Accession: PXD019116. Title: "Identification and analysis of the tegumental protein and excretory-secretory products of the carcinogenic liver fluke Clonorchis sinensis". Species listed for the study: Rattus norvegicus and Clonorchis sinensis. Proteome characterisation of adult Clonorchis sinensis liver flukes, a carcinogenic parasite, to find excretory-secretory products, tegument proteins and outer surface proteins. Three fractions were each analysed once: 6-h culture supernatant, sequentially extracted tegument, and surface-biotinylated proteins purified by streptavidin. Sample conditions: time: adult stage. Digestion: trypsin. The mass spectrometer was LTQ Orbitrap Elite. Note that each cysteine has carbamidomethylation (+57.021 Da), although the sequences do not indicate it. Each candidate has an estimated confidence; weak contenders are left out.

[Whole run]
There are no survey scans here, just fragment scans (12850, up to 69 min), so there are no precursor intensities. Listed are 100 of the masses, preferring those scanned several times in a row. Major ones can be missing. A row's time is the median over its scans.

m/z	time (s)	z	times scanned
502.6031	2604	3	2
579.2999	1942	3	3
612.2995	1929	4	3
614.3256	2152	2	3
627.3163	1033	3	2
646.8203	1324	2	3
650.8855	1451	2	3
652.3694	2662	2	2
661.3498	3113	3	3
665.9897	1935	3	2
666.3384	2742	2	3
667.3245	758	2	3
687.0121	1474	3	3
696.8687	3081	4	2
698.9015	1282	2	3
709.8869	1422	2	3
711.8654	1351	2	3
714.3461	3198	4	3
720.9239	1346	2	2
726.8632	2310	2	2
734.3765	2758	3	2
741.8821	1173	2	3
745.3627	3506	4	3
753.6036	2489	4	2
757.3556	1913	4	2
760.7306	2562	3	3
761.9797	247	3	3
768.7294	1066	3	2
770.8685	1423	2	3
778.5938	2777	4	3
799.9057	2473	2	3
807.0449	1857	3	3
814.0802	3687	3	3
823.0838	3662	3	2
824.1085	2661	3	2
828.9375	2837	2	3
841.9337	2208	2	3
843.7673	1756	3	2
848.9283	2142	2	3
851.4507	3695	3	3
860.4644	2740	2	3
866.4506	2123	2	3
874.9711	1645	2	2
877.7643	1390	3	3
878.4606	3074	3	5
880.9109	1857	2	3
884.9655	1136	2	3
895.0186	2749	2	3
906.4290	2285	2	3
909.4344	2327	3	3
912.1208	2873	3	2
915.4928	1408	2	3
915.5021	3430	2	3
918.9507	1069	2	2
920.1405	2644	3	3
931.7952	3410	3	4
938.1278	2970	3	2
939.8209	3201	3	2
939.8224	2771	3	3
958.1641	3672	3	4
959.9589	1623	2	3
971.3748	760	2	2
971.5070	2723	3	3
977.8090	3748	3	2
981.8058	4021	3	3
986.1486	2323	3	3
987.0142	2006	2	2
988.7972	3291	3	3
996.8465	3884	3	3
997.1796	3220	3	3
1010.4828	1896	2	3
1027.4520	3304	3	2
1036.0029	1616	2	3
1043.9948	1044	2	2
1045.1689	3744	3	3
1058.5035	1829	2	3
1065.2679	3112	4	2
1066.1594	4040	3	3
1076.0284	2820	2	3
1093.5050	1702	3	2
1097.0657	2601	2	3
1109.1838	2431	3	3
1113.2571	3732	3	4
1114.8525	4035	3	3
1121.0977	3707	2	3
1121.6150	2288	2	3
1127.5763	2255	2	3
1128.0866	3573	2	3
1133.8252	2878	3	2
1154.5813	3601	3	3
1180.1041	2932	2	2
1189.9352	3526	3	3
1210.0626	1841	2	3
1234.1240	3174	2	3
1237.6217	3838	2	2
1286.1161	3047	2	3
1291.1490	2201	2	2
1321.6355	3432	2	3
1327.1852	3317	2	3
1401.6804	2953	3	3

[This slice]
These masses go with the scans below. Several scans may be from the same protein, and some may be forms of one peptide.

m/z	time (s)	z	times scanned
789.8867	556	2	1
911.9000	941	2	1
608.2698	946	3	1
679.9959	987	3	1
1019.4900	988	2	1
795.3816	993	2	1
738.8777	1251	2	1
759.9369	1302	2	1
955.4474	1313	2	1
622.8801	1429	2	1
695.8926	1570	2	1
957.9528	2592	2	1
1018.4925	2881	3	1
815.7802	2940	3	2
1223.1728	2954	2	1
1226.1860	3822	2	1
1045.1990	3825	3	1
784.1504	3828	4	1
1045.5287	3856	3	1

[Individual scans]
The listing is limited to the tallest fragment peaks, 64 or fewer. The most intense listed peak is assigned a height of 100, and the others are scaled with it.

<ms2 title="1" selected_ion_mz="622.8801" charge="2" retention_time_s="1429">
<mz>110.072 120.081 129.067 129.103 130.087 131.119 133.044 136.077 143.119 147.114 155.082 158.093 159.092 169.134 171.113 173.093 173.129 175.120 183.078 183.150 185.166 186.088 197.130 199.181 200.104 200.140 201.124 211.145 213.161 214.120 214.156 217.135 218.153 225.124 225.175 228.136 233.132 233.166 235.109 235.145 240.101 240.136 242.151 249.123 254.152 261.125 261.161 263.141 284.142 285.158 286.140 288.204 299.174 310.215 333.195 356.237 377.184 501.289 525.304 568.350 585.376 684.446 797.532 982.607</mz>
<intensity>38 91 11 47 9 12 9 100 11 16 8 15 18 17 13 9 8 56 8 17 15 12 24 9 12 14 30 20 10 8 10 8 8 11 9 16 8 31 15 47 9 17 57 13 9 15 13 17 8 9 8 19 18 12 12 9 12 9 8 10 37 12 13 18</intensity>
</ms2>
Annotated peaks:
mz,ion
136.08,immonium Y
175.12,y1
235.15,a2
585.38,y5
982.61,y9
299.17,int(NAL)
263.14,b2
158.09,y1-NH3
797.53,y7
684.45,y6
310.22,int(LVP)
377.18,b3
568.35,y5-NH3
285.16,int(VNA)
Best candidate: YVNALVPIVTR
Est. probability: 99%

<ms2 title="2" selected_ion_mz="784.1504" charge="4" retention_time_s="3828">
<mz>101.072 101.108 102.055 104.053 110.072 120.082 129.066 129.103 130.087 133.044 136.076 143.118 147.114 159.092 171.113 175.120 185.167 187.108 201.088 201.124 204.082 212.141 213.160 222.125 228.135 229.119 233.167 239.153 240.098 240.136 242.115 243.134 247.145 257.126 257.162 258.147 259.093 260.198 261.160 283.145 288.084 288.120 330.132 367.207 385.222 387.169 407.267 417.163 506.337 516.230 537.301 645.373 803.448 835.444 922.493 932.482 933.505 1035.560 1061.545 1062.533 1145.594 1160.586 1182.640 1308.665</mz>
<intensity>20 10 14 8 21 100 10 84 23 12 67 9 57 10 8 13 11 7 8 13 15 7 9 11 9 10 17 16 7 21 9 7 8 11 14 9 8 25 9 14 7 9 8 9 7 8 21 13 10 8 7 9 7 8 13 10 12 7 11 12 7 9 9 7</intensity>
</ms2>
Annotated peaks:
mz,ion
120.08,immonium F
129.10,y1-H2O
136.08,immonium Y
147.11,y1
130.09,y1-NH3
110.07,immonium H
240.14,int(GLS-H2O)
102.06,immonium E
101.11,immonium K
288.12,int(ASE)
258.15,int(GLS)
228.14,int(GLG)
537.30,y5
1145.59,y11
Best candidate: YTDENIVFYGLSDVLSTAASEIAHGLGYK
Est. probability: 30%

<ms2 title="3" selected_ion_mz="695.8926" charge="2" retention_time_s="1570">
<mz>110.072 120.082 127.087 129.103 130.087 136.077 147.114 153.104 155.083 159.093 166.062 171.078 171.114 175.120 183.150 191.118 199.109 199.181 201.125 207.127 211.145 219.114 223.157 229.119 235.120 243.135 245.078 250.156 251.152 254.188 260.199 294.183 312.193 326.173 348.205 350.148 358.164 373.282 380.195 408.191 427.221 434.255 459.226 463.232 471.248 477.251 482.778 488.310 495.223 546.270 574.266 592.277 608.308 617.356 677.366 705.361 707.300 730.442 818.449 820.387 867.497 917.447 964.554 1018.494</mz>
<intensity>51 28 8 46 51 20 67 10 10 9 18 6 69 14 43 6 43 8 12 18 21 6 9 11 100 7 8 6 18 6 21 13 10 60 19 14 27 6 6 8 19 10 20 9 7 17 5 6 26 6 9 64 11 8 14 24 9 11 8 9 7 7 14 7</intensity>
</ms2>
Annotated peaks:
mz,ion
171.11,a2
147.11,y1
592.28,int(PHLED)
326.17,int(PLD)
110.07,immonium H
130.09,y1-NH3
129.10,y1-H2O
199.11,b2
358.16,int(LED)
495.22,int(HLED)
705.36,int(PHLEDL)
260.20,y2
427.22,b4
348.21,int(PHL)
477.25,int(PHLE)
350.15,int(DPH)
964.55,y8
294.18,b3-H2O
730.44,y6
434.26,y7^2
312.19,b3
463.23,int(LDPH)
617.36,y5
471.25,int(LEDL)
867.50,y7
1018.49,b9
380.20,int(HLE)
488.31,y4
373.28,y3
482.78,y8^2
Best candidate: TPLDPHLEDLIK
Est. probability: 99%

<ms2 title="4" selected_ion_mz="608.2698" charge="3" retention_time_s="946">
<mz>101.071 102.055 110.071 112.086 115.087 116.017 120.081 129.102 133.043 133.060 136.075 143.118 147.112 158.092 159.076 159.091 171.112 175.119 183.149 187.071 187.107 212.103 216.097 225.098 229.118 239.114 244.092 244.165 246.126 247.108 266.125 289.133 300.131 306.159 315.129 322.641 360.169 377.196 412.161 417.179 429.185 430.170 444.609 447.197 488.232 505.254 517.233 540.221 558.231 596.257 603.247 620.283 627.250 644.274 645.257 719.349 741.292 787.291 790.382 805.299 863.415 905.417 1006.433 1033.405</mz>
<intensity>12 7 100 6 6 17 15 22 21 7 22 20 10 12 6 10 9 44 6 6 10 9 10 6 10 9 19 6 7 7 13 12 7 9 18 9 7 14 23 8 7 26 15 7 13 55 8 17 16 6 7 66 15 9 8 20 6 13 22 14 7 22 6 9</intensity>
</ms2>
Annotated peaks:
mz,ion
110.07,immonium H
620.28,y5
505.25,y4
175.12,y1
430.17,b3
412.16,b3-H2O
905.42,y8
790.38,y7
136.08,immonium Y
133.04,immonium C(cam)
719.35,y6
143.12,int(AV-CO)
244.09,int(DQ)
315.13,int(DQA)
540.22,b4-H2O
558.23,b4
627.25,b5-H2O
377.20,y3
805.30,b6
488.23,y4-NH3
787.29,b6-H2O
266.13,int(HQ)
101.07,immonium Q
289.13,y2-NH3
158.09,y1-NH3
229.12,int(LD)
216.10,int(QS)
171.11,int(AV)
1033.41,b8
306.16,y2
645.26,b5
360.17,y3-NH3
603.25,y5-NH3
102.06,a1
429.19,int(YHQ)
187.07,int(DA)
112.09,immonium R-NH3
159.08,int(DA-CO)
Best candidate: EYHQSCLDAVDQAMR
Est. probability: 99%

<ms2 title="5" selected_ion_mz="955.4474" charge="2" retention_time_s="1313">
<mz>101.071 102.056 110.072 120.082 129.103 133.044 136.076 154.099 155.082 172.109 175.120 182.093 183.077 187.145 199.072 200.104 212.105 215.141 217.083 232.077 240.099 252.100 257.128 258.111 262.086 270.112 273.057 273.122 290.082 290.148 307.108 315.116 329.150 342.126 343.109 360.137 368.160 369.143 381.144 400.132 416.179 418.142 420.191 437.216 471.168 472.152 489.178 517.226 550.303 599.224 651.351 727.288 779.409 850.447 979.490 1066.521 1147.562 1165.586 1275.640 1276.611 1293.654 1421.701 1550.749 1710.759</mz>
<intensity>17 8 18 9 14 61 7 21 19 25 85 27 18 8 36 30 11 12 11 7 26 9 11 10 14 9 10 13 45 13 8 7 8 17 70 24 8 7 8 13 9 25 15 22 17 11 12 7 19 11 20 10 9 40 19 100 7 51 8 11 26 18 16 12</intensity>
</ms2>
Annotated peaks:
mz,ion
1066.52,y9
175.12,y1
343.11,b3-NH3
133.04,immonium C(cam)
1165.59,y10
290.08,int(CE)
850.45,y7
199.07,int(SE-H2O)
200.10,b2
182.09,b2-H2O
1293.65,y11
240.10,int(EQ-H2O)
418.14,int(CEQ)
172.11,a2
360.14,b3
437.22,y3
651.35,y5
550.30,y4
979.49,y8
1421.70,y12
183.08,b2-NH3
101.07,a1
342.13,b3-H2O
471.17,b4-H2O
1550.75,y13
420.19,y3-NH3
262.09,int(CE-CO)
400.13,int(CEQ-H2O)
290.15,y2
273.12,y2-NH3
215.14,int(TL)
489.18,b4
1276.61,y11-NH3
599.22,b5-H2O
257.13,int(QQ)
472.15,b4-NH3
217.08,int(SE)
727.29,b6-H2O
258.11,int(EQ)
779.41,y6
416.18,int(SEAQ)
120.08,immonium F
187.15,int(TL-CO)
102.06,immonium E
1275.64,y11-H2O
232.08,int(AC)
Best candidate: QACEQQVSEAQTLFDR
Est. probability: 99%

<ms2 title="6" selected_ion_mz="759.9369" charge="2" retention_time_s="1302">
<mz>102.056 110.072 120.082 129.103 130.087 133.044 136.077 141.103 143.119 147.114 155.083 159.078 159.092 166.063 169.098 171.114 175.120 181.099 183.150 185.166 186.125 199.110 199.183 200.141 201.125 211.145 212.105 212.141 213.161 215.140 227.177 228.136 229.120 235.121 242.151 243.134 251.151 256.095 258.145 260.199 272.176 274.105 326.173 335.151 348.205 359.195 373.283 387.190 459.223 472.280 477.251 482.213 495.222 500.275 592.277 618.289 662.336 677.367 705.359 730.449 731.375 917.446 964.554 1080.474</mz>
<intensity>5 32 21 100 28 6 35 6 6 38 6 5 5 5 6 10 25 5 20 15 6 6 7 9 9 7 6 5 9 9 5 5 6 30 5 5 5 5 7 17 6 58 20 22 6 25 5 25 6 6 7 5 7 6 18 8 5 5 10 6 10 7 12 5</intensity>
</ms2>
Against scan 3, the neutral mass is about 128.09 Da heavier. Shared peaks include that scan's y1, y2, y3 and y8.
Annotated peaks:
mz,ion
129.10,y1-H2O
147.11,y1
110.07,immonium H
130.09,y1-NH3
260.20,y2
964.55,y8
212.14,b2-H2O
373.28,y3
102.06,immonium E
Best candidate: KTPLDPHLEDLIK
Est. probability: 85%

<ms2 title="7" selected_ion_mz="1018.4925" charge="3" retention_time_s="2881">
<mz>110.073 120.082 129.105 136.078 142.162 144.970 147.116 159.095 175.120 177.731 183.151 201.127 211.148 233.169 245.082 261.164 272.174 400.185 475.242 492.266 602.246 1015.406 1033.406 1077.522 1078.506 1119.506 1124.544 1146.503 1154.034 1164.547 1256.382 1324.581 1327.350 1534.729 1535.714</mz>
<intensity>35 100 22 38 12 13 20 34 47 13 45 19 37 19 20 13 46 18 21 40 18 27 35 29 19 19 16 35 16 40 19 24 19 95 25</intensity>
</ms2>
Annotated peaks:
mz,ion
120.08,immonium F
1534.73,y13
175.12,y1
183.15,int(LP-CO)
492.27,y4
1164.55,y10
136.08,immonium Y
211.15,int(LP)
110.07,immonium H
1146.50,b10
1033.41,b9
159.10,immonium W
1077.52,y9
1015.41,b9-H2O
1324.58,y11
475.24,y4-NH3
233.17,int(LF-CO)
400.19,int(SPSQ)
261.16,int(LF)
Best candidate: EPHNYGGYDLFILPLCSPSQSWPGYR
Est. probability: 90%

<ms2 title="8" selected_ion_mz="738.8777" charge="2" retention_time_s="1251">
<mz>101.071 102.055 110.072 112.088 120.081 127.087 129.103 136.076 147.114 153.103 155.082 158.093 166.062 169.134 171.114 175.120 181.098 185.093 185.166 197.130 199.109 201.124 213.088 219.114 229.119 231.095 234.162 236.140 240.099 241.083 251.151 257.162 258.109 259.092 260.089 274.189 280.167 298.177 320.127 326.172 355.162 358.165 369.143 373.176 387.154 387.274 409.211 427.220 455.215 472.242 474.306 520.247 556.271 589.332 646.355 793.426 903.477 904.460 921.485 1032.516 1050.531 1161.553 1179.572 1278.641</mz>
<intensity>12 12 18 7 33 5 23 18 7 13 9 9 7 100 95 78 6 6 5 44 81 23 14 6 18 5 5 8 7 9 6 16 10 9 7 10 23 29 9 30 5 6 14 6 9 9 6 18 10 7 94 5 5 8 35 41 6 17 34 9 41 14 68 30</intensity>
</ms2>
Annotated peaks:
mz,ion
169.13,int(PV-CO)
171.11,a2
474.31,y4
199.11,b2
175.12,y1
1179.57,y10
197.13,int(PV)
1050.53,y9
793.43,y7
646.36,y6
921.49,y8
120.08,immonium F
326.17,int(PVE)
1278.64,y11
298.18,b3
201.12,int(SL)
280.17,b3-H2O
427.22,b4
229.12,int(VE)
904.46,y8-NH3
257.16,y2-NH3
369.14,int(EEQ-H2O)
1161.55,y10-H2O
101.07,immonium Q
102.06,immonium E
274.19,y2
258.11,int(EQ)
455.22,int(PVEE)
158.09,y1-NH3
241.08,int(EE-H2O)
1032.52,y9-H2O
387.15,int(EEQ)
320.13,int(FGD)
259.09,int(EE)
387.27,y3
589.33,y5
240.10,int(EQ-H2O)
112.09,immonium R-NH3
260.09,int(GDS)
181.10,b2-H2O
903.48,y8-H2O
373.18,int(GDSL)
409.21,b4-H2O
358.17,int(VEE)
Best candidate: TPVEEQFGDSLVR
Est. probability: 99%

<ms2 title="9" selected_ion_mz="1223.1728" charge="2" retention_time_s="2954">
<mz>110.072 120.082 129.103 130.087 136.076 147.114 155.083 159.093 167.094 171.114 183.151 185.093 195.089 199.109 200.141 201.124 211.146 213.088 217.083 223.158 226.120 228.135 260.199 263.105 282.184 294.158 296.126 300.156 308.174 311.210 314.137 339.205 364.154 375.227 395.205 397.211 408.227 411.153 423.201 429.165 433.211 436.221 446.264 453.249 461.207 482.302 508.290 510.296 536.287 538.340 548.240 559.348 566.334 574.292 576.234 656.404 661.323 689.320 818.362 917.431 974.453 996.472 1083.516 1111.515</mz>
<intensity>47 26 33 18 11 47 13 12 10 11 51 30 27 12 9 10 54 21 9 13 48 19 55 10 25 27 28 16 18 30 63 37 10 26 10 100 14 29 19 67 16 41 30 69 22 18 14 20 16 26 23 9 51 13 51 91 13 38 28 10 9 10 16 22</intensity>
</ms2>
Annotated peaks:
mz,ion
397.21,int(PLAD)
656.40,y6
453.25,int(PGAIN)
429.17,b4
314.14,b3
260.20,y2
211.15,int(IP)
566.33,int(PGAINI)
576.23,b5
183.15,int(IP-CO)
226.12,int(PGA)
147.11,y1
110.07,immonium H
689.32,b6
339.21,int(IPGA)
129.10,y1-H2O
185.09,a2
446.26,y4
411.15,b4-H2O
818.36,b7
296.13,b3-H2O
195.09,int(GH)
294.16,int(VGH)
375.23,y3
120.08,immonium F
282.18,int(PLA)
548.24,a5
461.21,int(PTDF)
1111.52,b10
213.09,b2
510.30,int(PLADL)
228.14,int(IN)
423.20,int(EVGH)
308.17,int(GHI)
130.09,y1-NH3
300.16,int(LAD)
1083.52,a10
155.08,int(PG)
574.29,int(PTDFL)
661.32,b12^2
199.11,int(PT)
171.11,int(PT-CO)
263.11,int(DF)
917.43,b8
167.09,int(GH-CO)
364.15,int(TDF)
974.45,b9
200.14,int(IN-CO)
559.35,y5
217.08,int(TD)
Best candidate: DPTDFLEVGHIPGAINIPLADLK
Est. probability: 99%

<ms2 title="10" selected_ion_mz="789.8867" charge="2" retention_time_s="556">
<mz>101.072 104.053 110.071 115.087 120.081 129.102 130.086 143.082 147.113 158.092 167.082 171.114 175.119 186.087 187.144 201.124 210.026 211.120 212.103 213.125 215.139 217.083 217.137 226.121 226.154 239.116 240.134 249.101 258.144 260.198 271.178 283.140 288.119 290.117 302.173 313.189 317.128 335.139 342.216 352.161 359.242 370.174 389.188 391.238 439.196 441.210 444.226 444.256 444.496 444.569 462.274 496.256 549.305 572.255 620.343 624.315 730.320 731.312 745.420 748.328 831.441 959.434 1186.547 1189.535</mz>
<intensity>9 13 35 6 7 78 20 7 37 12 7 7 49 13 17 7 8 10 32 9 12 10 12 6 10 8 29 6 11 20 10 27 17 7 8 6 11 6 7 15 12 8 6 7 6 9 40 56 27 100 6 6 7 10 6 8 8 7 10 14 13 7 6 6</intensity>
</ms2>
Annotated peaks:
mz,ion
129.10,y1-H2O
147.11,y1
240.13,b2-H2O
283.14,int(PNA)
260.20,y2
130.09,y1-NH3
748.33,b7
104.05,immonium M
831.44,y8
258.14,b2
317.13,int(MGQ)
101.07,immonium Q
441.21,int(PNASA)
370.17,int(SPNA)
730.32,b7-H2O
549.31,y5
731.31,b7-NH3
391.24,y3
959.43,b9
290.12,int(SAM)
620.34,y6
462.27,y4
389.19,b3
Best candidate: KEMGQSSPNASAMIK
Est. probability: 99%

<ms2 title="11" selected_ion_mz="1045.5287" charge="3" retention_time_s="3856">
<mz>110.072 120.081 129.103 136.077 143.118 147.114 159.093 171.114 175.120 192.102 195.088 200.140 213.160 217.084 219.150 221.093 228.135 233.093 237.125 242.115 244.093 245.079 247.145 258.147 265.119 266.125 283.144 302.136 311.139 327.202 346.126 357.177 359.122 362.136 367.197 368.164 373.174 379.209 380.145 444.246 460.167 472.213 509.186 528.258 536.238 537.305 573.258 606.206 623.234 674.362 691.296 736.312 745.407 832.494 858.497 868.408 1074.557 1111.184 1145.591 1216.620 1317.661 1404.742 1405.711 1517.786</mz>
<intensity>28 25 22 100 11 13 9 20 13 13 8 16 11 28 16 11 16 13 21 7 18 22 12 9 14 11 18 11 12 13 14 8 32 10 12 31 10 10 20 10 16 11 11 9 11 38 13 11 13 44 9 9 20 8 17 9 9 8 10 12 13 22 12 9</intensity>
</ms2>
Annotated peaks:
mz,ion
136.08,immonium Y
674.36,y6
537.31,y5
359.12,int(DEN)
110.07,immonium H
217.08,int(TD)
120.08,immonium F
129.10,y1-H2O
245.08,int(DE)
237.13,a2
745.41,y7
380.15,b3
171.11,int(GL)
283.14,int(FY-CO)
244.09,int(EN)
858.50,y8
228.14,int(NI)
200.14,int(NI-CO)
219.15,int(VF-CO)
460.17,int(TDEN)
346.13,int(TDE)
265.12,b2
623.23,b5
1317.66,y13
327.20,int(NIV)
147.11,y1
247.15,int(VF)
367.20,y3
1216.62,y12
311.14,int(FY)
302.14,int(SDV)
143.12,int(GL-CO)
213.16,int(IV)
221.09,int(YG)
266.13,int(AHG)
606.21,b5-NH3
509.19,b4
362.14,b3-H2O
1145.59,y11
373.17,int(GLSD)
379.21,int(IAHG)
1074.56,y10
736.31,b6
1517.79,y15
258.15,int(GLS)
195.09,int(HG)
357.18,int(ENI)
Best candidate: YTDENIVFYGLSDVLSTAASEIAHGLGYK with an M+1 precursor
Est. probability: 99%

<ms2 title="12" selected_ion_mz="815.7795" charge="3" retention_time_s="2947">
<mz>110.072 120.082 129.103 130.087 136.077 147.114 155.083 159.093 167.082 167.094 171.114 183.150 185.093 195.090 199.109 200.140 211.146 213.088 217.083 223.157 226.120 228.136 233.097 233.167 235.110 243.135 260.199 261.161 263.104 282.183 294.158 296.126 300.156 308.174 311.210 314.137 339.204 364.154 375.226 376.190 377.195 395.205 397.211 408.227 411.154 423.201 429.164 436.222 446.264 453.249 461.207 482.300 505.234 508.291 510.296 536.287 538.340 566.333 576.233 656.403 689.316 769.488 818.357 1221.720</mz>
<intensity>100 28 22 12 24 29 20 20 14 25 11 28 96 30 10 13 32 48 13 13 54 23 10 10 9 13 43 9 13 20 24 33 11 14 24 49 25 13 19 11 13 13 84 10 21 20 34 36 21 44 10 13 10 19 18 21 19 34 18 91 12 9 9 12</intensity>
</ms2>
Same neutral mass as scan 9, in a different charge state and at about the same time. Shared peaks include scan 9's b5, b6, b7, y1, y2, y3, y4 and y6.
Annotated peaks:
mz,ion
110.07,immonium H
185.09,a2
656.40,y6
397.21,int(PLAD)
226.12,int(PGA)
314.14,b3
213.09,b2
453.25,int(PGAIN)
260.20,y2
429.16,b4
566.33,int(PGAINI)
296.13,b3-H2O
211.15,int(IP)
195.09,int(GH)
147.11,y1
120.08,immonium F
183.15,int(IP-CO)
339.20,int(IPGA)
167.09,int(GH-CO)
294.16,int(VGH)
228.14,int(IN)
129.10,y1-H2O
446.26,y4
411.15,b4-H2O
155.08,int(PG)
282.18,int(PLA)
423.20,int(EVGH)
375.23,y3
576.23,b5
510.30,int(PLADL)
308.17,int(GHI)
217.08,int(TD)
364.15,int(TDF)
263.10,int(DF)
243.14,int(LE)
200.14,int(IN-CO)
1221.72,y12
130.09,y1-NH3
689.32,b6
171.11,int(PT-CO)
376.19,int(DFL)
300.16,int(LAD)
461.21,int(PTDF)
233.17,int(FL-CO)
505.23,int(DFLE)
199.11,int(PT)
235.11,int(DF-CO)
818.36,b7
261.16,int(FL)
769.49,y7
Best candidate: DPTDFLEVGHIPGAINIPLADLK
Est. probability: 99%

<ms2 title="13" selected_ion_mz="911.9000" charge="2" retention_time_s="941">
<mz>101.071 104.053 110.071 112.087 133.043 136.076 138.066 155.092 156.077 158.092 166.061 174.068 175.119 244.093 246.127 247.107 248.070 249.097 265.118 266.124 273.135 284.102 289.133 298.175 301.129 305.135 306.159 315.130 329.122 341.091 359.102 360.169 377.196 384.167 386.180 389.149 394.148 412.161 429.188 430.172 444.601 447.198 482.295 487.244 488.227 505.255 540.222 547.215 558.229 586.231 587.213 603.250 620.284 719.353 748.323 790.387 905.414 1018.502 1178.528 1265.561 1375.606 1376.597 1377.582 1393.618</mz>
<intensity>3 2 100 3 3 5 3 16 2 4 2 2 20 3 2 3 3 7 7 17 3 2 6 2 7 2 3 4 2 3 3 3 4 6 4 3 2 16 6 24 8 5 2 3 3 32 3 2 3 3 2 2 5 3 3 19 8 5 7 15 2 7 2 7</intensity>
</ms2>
Same neutral mass as scan 4, in a different charge state and at about the same time. The peaks in common include that scan's y1, y2, y3, y4, y5, y6, y7 and y8.
Annotated peaks:
mz,ion
110.07,immonium H
505.26,y4
430.17,b3
175.12,y1
790.39,y7
266.12,int(HQ)
412.16,b3-H2O
1265.56,y11
905.41,y8
1393.62,y12
1376.60,y12-NH3
1178.53,y10
301.13,int(YH)
265.12,a2
429.19,int(YHQ)
289.13,y2-NH3
136.08,immonium Y
620.28,y5
1018.50,y9
158.09,y1-NH3
315.13,int(DQA)
377.20,y3
133.04,immonium C(cam)
112.09,immonium R-NH3
244.09,int(DQ)
487.24,y4-H2O
488.23,y4-NH3
101.07,immonium Q
558.23,b4
389.15,int(CLD)
360.17,y3-NH3
273.14,int(YH-CO)
248.07,int(SC)
719.35,y6
540.22,b4-H2O
306.16,y2
1375.61,y12-H2O
104.05,immonium M
603.25,y5-NH3
Best candidate: EYHQSCLDAVDQAMR
Est. probability: 99%

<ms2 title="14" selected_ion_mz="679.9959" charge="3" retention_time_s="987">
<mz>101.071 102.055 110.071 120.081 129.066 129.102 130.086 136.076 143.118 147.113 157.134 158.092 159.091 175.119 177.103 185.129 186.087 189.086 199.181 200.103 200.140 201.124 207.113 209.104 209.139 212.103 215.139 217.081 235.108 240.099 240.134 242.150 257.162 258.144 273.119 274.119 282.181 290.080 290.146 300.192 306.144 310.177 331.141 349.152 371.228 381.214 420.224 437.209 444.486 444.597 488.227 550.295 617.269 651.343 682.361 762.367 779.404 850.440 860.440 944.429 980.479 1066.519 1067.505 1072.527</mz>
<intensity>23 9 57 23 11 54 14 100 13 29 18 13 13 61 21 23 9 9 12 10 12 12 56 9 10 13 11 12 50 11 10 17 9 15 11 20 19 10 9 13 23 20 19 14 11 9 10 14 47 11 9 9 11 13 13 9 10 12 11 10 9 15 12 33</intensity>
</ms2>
Against scan 5, this peptide measures about 128.09 Da heavier. The peaks in common include scan 5's y1, y2, y3, y4, y5, y6, y7 and y9. Shifted by that mass: that scan's b3 to 488.23 (b4 here), b4 to 617.27 (b5 here).
Annotated peaks:
mz,ion
175.12,y1
120.08,b2-H2O^2
101.07,immonium Q
1066.52,y9
437.21,y3
651.34,y5
158.09,y1-NH3
850.44,y7
273.12,y2-NH3
617.27,b5
779.40,y6
240.13,b2-NH3
290.15,y2
257.16,b2
102.06,immonium E
550.30,y4
762.37,y6-NH3
488.23,b4
Best candidate: KQACEQQVSEAQTLFDR
Est. probability: 99%

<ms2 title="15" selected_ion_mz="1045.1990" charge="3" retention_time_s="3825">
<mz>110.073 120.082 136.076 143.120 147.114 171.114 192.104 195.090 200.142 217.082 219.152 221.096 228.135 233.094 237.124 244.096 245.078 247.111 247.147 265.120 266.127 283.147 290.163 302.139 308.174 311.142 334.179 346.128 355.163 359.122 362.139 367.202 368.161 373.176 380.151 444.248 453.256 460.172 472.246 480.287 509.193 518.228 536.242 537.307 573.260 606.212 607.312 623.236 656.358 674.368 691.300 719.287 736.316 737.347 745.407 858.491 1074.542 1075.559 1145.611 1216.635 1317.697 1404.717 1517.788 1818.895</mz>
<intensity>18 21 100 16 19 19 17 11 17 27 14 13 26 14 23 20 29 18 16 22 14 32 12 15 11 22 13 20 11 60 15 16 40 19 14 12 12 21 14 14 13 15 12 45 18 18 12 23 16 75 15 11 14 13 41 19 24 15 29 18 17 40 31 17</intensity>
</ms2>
Annotated peaks:
mz,ion
136.08,immonium Y
674.37,y6
359.12,int(DEN)
537.31,y5
745.41,y7
368.16,int(FYG)
1404.72,y14
283.15,int(FY-CO)
1517.79,y15
245.08,int(DE)
1145.61,y11
217.08,int(TD)
228.14,int(NI)
623.24,b5
237.12,a2
265.12,b2
311.14,int(FY)
120.08,immonium F
460.17,int(TDEN)
244.10,int(EN)
346.13,int(TDE)
373.18,int(GLSD)
147.11,y1
171.11,int(GL)
858.49,y8
1216.64,y12
606.21,b5-NH3
110.07,immonium H
247.11,b2-H2O
1317.70,y13
200.14,int(NI-CO)
247.15,int(VF)
367.20,y3
143.12,int(GL-CO)
302.14,int(SDV)
362.14,b3-H2O
219.15,int(VF-CO)
380.15,b3
266.13,int(AHG)
736.32,b6
480.29,y4
334.18,int(YGL)
509.19,b4
221.10,int(YG)
195.09,int(HG)
719.29,b6-NH3
308.17,int(HGL)
Best candidate: YTDENIVFYGLSDVLSTAASEIAHGLGYK
Est. probability: 99%

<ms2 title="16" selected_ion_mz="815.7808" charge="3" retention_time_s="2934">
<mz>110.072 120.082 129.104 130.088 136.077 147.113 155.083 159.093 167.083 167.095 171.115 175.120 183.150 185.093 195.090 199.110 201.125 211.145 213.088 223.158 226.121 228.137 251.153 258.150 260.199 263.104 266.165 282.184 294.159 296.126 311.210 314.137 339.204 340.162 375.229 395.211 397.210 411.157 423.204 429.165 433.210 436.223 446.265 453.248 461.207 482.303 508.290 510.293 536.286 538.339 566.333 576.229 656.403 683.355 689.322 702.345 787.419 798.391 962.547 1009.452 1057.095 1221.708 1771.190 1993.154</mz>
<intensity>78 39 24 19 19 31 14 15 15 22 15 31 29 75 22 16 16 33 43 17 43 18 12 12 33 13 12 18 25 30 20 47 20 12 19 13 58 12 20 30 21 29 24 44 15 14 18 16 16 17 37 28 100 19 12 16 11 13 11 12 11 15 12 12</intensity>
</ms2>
The same precursor as scan 12 and at about the same time. Recurring here: scan 12's b4, b5, b6, y1, y2, y3, y4 and y6.
Annotated peaks:
mz,ion
656.40,y6
110.07,immonium H
185.09,a2
397.21,int(PLAD)
314.14,b3
453.25,int(PGAIN)
226.12,int(PGA)
213.09,b2
120.08,immonium F
566.33,int(PGAINI)
211.15,int(IP)
260.20,y2
147.11,y1
429.17,b4
296.13,b3-H2O
183.15,int(IP-CO)
576.23,b5
294.16,int(VGH)
446.27,y4
129.10,y1-H2O
195.09,int(GH)
167.10,int(GH-CO)
339.20,int(IPGA)
423.20,int(EVGH)
375.23,y3
130.09,y1-NH3
228.14,int(IN)
282.18,int(PLA)
223.16,int(HI-CO)
199.11,int(PT)
510.29,int(PLADL)
461.21,int(PTDF)
171.12,int(PT-CO)
155.08,int(PG)
263.10,int(DF)
689.32,b6
411.16,b4-H2O
251.15,int(HI)
Best candidate: DPTDFLEVGHIPGAINIPLADLK
Est. probability: 99%

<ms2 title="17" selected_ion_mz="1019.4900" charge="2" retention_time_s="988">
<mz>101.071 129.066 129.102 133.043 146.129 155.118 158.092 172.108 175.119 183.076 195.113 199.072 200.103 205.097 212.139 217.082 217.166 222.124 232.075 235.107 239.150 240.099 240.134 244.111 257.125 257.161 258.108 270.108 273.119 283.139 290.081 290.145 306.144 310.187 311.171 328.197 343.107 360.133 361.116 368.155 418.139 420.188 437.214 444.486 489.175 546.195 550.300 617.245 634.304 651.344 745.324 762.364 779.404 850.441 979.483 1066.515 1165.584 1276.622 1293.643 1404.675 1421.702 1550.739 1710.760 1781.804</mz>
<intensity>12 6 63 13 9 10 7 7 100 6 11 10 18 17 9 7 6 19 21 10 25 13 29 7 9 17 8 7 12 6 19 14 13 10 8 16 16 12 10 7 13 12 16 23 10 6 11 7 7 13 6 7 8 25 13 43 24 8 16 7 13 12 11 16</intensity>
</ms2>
The same neutral mass as scan 14, at another charge and at about the same time. Shared peaks include that scan's y1, y2, y3, y4, y5, y6, y7 and y9.
Annotated peaks:
mz,ion
175.12,y1
1066.52,y9
240.13,b2-NH3
850.44,y7
239.15,b2-H2O
1165.58,y10
232.08,int(AC)
290.08,int(CE)
200.10,int(QA)
257.16,b2
437.21,y3
1293.64,y11
343.11,int(ACE-H2O)
1781.80,y15
328.20,b3
290.15,y2
651.34,y5
418.14,int(CEQ)
1421.70,y12
240.10,int(EQ-H2O)
979.48,y8
133.04,immonium C(cam)
273.12,y2-NH3
420.19,y3-NH3
1550.74,y13
101.07,immonium Q
360.13,int(QAC)
550.30,y4
1710.76,y14
361.12,int(ACE)
310.19,b3-H2O
489.18,int(QACE)
199.07,int(SE-H2O)
257.13,int(QQ)
779.40,y6
311.17,b3-NH3
258.11,int(EQ)
1276.62,y11-NH3
1404.68,y12-NH3
217.08,int(SE)
158.09,y1-NH3
172.11,int(QA-CO)
546.20,int(CEQQ)
745.32,b6
Best candidate: KQACEQQVSEAQTLFDR
Est. probability: 99%

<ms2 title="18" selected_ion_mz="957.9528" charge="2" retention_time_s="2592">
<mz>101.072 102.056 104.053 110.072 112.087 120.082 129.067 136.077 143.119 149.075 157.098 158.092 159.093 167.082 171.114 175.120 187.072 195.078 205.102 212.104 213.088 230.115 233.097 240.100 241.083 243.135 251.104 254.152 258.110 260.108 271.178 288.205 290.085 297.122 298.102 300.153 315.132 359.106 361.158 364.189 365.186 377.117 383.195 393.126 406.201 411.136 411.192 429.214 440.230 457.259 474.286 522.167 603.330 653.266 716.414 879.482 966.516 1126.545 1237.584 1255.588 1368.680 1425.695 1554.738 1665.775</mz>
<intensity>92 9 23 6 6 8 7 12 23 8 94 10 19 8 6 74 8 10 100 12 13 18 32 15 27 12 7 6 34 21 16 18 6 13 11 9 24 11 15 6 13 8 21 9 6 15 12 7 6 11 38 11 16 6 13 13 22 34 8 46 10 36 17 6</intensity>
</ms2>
Annotated peaks:
mz,ion
205.10,a2
101.07,immonium Q
175.12,y1
1255.59,y9
474.29,y3
1425.70,y11
258.11,int(QE)
1126.55,y8
233.10,b2
315.13,int(QEG)
143.12,int(GI-CO)
104.05,immonium M
966.52,y7
260.11,int(MQ)
159.09,immonium W
230.12,int(QE-CO)
288.21,y2
1554.74,y12
603.33,y4
271.18,y2-NH3
361.16,b3
411.14,int(CSY)
240.10,int(QE-H2O)
716.41,y5
879.48,y6
297.12,int(QEG-H2O)
136.08,immonium Y
243.14,int(IE)
457.26,y3-NH3
359.11,int(ECS-H2O)
1368.68,y10
158.09,y1-NH3
102.06,immonium E
393.13,int(CSY-H2O)
187.07,int(EG)
1237.58,y9-H2O
377.12,int(ECS)
429.21,int(LEW)
251.10,int(SY)
171.11,int(GI)
1665.78,y13-NH3
290.09,int(EC)
364.19,int(SYL)
112.09,immonium R-NH3
406.20,int(YLE)
Best candidate: TMQEGIECSYLEWLR
Est. probability: 99%

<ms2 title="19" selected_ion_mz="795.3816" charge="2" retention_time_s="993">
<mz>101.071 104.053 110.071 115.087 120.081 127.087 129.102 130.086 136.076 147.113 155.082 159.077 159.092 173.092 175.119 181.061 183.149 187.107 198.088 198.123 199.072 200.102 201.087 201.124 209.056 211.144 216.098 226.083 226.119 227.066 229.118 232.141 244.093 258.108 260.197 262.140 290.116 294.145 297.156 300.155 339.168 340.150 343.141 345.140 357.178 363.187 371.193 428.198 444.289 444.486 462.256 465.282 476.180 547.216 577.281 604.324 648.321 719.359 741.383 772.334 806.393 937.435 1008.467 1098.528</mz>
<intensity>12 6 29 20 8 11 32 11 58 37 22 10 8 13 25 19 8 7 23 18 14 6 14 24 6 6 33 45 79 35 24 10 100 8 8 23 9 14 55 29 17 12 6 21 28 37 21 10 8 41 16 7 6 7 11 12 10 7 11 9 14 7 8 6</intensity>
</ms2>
Annotated peaks:
mz,ion
244.09,b2
297.16,int(PQA)
226.08,b2-H2O
363.19,y3
147.11,y1
227.07,b2-NH3
216.10,a2
129.10,y1-H2O
357.18,b3
262.14,y2
345.14,int(SAAD)
339.17,b3-H2O
462.26,y4
806.39,y8
340.15,b3-NH3
101.07,a1
577.28,y5
130.09,y1-NH3
648.32,y6
428.20,int(PQAM)
290.12,int(AMS)
258.11,int(AAD)
1008.47,y10
937.44,y9
719.36,y7
104.05,immonium M
Best candidate: QDLPQAMSAADVTDK
Est. probability: 99%

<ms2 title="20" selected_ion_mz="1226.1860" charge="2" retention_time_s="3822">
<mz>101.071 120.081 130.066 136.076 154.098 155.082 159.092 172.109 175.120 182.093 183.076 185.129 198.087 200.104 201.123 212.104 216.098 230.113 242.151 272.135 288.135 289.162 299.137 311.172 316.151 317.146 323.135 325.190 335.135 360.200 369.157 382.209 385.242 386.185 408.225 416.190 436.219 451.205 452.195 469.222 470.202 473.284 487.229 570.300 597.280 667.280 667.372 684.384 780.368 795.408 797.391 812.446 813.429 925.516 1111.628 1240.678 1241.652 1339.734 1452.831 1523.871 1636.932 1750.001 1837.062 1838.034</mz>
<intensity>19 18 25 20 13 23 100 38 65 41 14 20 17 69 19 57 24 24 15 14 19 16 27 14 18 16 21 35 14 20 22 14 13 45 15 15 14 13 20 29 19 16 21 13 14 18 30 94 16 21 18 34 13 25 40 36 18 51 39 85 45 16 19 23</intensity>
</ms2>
Annotated peaks:
mz,ion
159.09,immonium W
684.38,y6
1523.87,y14
200.10,b2
175.12,y1
212.10,int(PN)
1339.73,y12
1636.93,y15
386.19,b3
182.09,b2-H2O
1111.63,y10
1452.83,y13
172.11,a2
1240.68,y11
325.19,int(PNI)
812.45,y7
469.22,b4-H2O
299.14,int(TQS-H2O)
925.52,y8
230.11,int(TQ)
216.10,int(QS)
369.16,b3-NH3
795.41,y7-NH3
487.23,b4
185.13,int(IA)
360.20,y3
201.12,int(SL)
101.07,a1
288.14,int(WT)
1837.06,y17
470.20,b4-NH3
316.15,int(VES)
797.39,b7-H2O
198.09,int(QS-H2O)
473.28,y4
289.16,y2
317.15,int(TQS)
1750.00,y16
242.15,int(IQ)
272.14,y2-NH3
183.08,b2-NH3
597.28,b5-H2O
570.30,y5-NH3
Best candidate: QAWTQSLIALVESVIQPNIANR
Est. probability: 99%

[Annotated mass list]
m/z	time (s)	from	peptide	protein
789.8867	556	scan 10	KEMGQSSPNASAMIK	Endophilin-B1 (A0A3R7CWF3)
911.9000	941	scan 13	EYHQSCLDAVDQAMR	Endophilin-B1 (A0A3R7CWF3)
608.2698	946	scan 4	EYHQSCLDAVDQAMR	Endophilin-B1 (A0A3R7CWF3)
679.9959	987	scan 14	KQACEQQVSEAQTLFDR	Endophilin-B1 (A0A3R7CWF3)
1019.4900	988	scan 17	KQACEQQVSEAQTLFDR	Endophilin-B1 (A0A3R7CWF3)
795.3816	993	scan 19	QDLPQAMSAADVTDK	ADP-ribosylation factor (A0A8T1MGT8)
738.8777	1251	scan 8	TPVEEQFGDSLVR	Endophilin-B1 (A0A3R7CWF3)
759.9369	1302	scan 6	KTPLDPHLEDLIK	Endophilin-B1 (A0A3R7CWF3)
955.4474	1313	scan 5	QACEQQVSEAQTLFDR	Endophilin-B1 (A0A3R7CWF3)
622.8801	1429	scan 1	YVNALVPIVTR	Uncharacterized protein (G7YXJ1)
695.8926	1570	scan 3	TPLDPHLEDLIK	Endophilin-B1 (A0A3R7CWF3)
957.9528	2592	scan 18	TMQEGIECSYLEWLR	Endophilin-B1 (A0A3R7CWF3)
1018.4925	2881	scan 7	EPHNYGGYDLFILPLCSPSQSWPGYR	Uncharacterized protein (G7YXJ1)
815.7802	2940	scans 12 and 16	DPTDFLEVGHIPGAINIPLADLK	Thiosulfate sulfurtransferase/rhodanese-like domain-containing protein 3 (A0A8T1MDX2)
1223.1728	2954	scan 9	DPTDFLEVGHIPGAINIPLADLK	Thiosulfate sulfurtransferase/rhodanese-like domain-containing protein 3 (A0A8T1MDX2)
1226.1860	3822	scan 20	QAWTQSLIALVESVIQPNIANR	a variant or close relative of Endophilin-B1 (A0A3R7CWF3)
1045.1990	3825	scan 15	YTDENIVFYGLSDVLSTAASEIAHGLGYK	Thiosulfate sulfurtransferase/rhodanese-like domain-containing protein 3 (A0A8T1MDX2)
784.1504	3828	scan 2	YTDENIVFYGLSDVLSTAASEIAHGLGYK (only a guess)	Thiosulfate sulfurtransferase/rhodanese-like domain-containing protein 3 (A0A8T1MDX2), if the peptide is right
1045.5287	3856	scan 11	YTDENIVFYGLSDVLSTAASEIAHGLGYK with an M+1 precursor	Thiosulfate sulfurtransferase/rhodanese-like domain-containing protein 3 (A0A8T1MDX2)

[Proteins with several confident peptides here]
- Scans 1 and 7: 2 peptides of Uncharacterized protein (CLF_113058, G7YXJ1). These scans cover residues 106-131 and 149-159 of its 247 residues.
- Scans 3, 4, 5, 6, 8, 10, 13, 14, 17, 18 and 20: 9 peptides of Endophilin-B1 (CSKR_103167, A0A3R7CWF3) or of its close relatives.
- Scans 9, 11, 12, 15 and 16: 2 peptides of Thiosulfate sulfurtransferase/rhodanese-like domain-containing protein 3 (CSKR_200389, A0A8T1MDX2). These scans cover residues 95-117 and 138-166 of its 183 residues. Scan 2 may belong here too.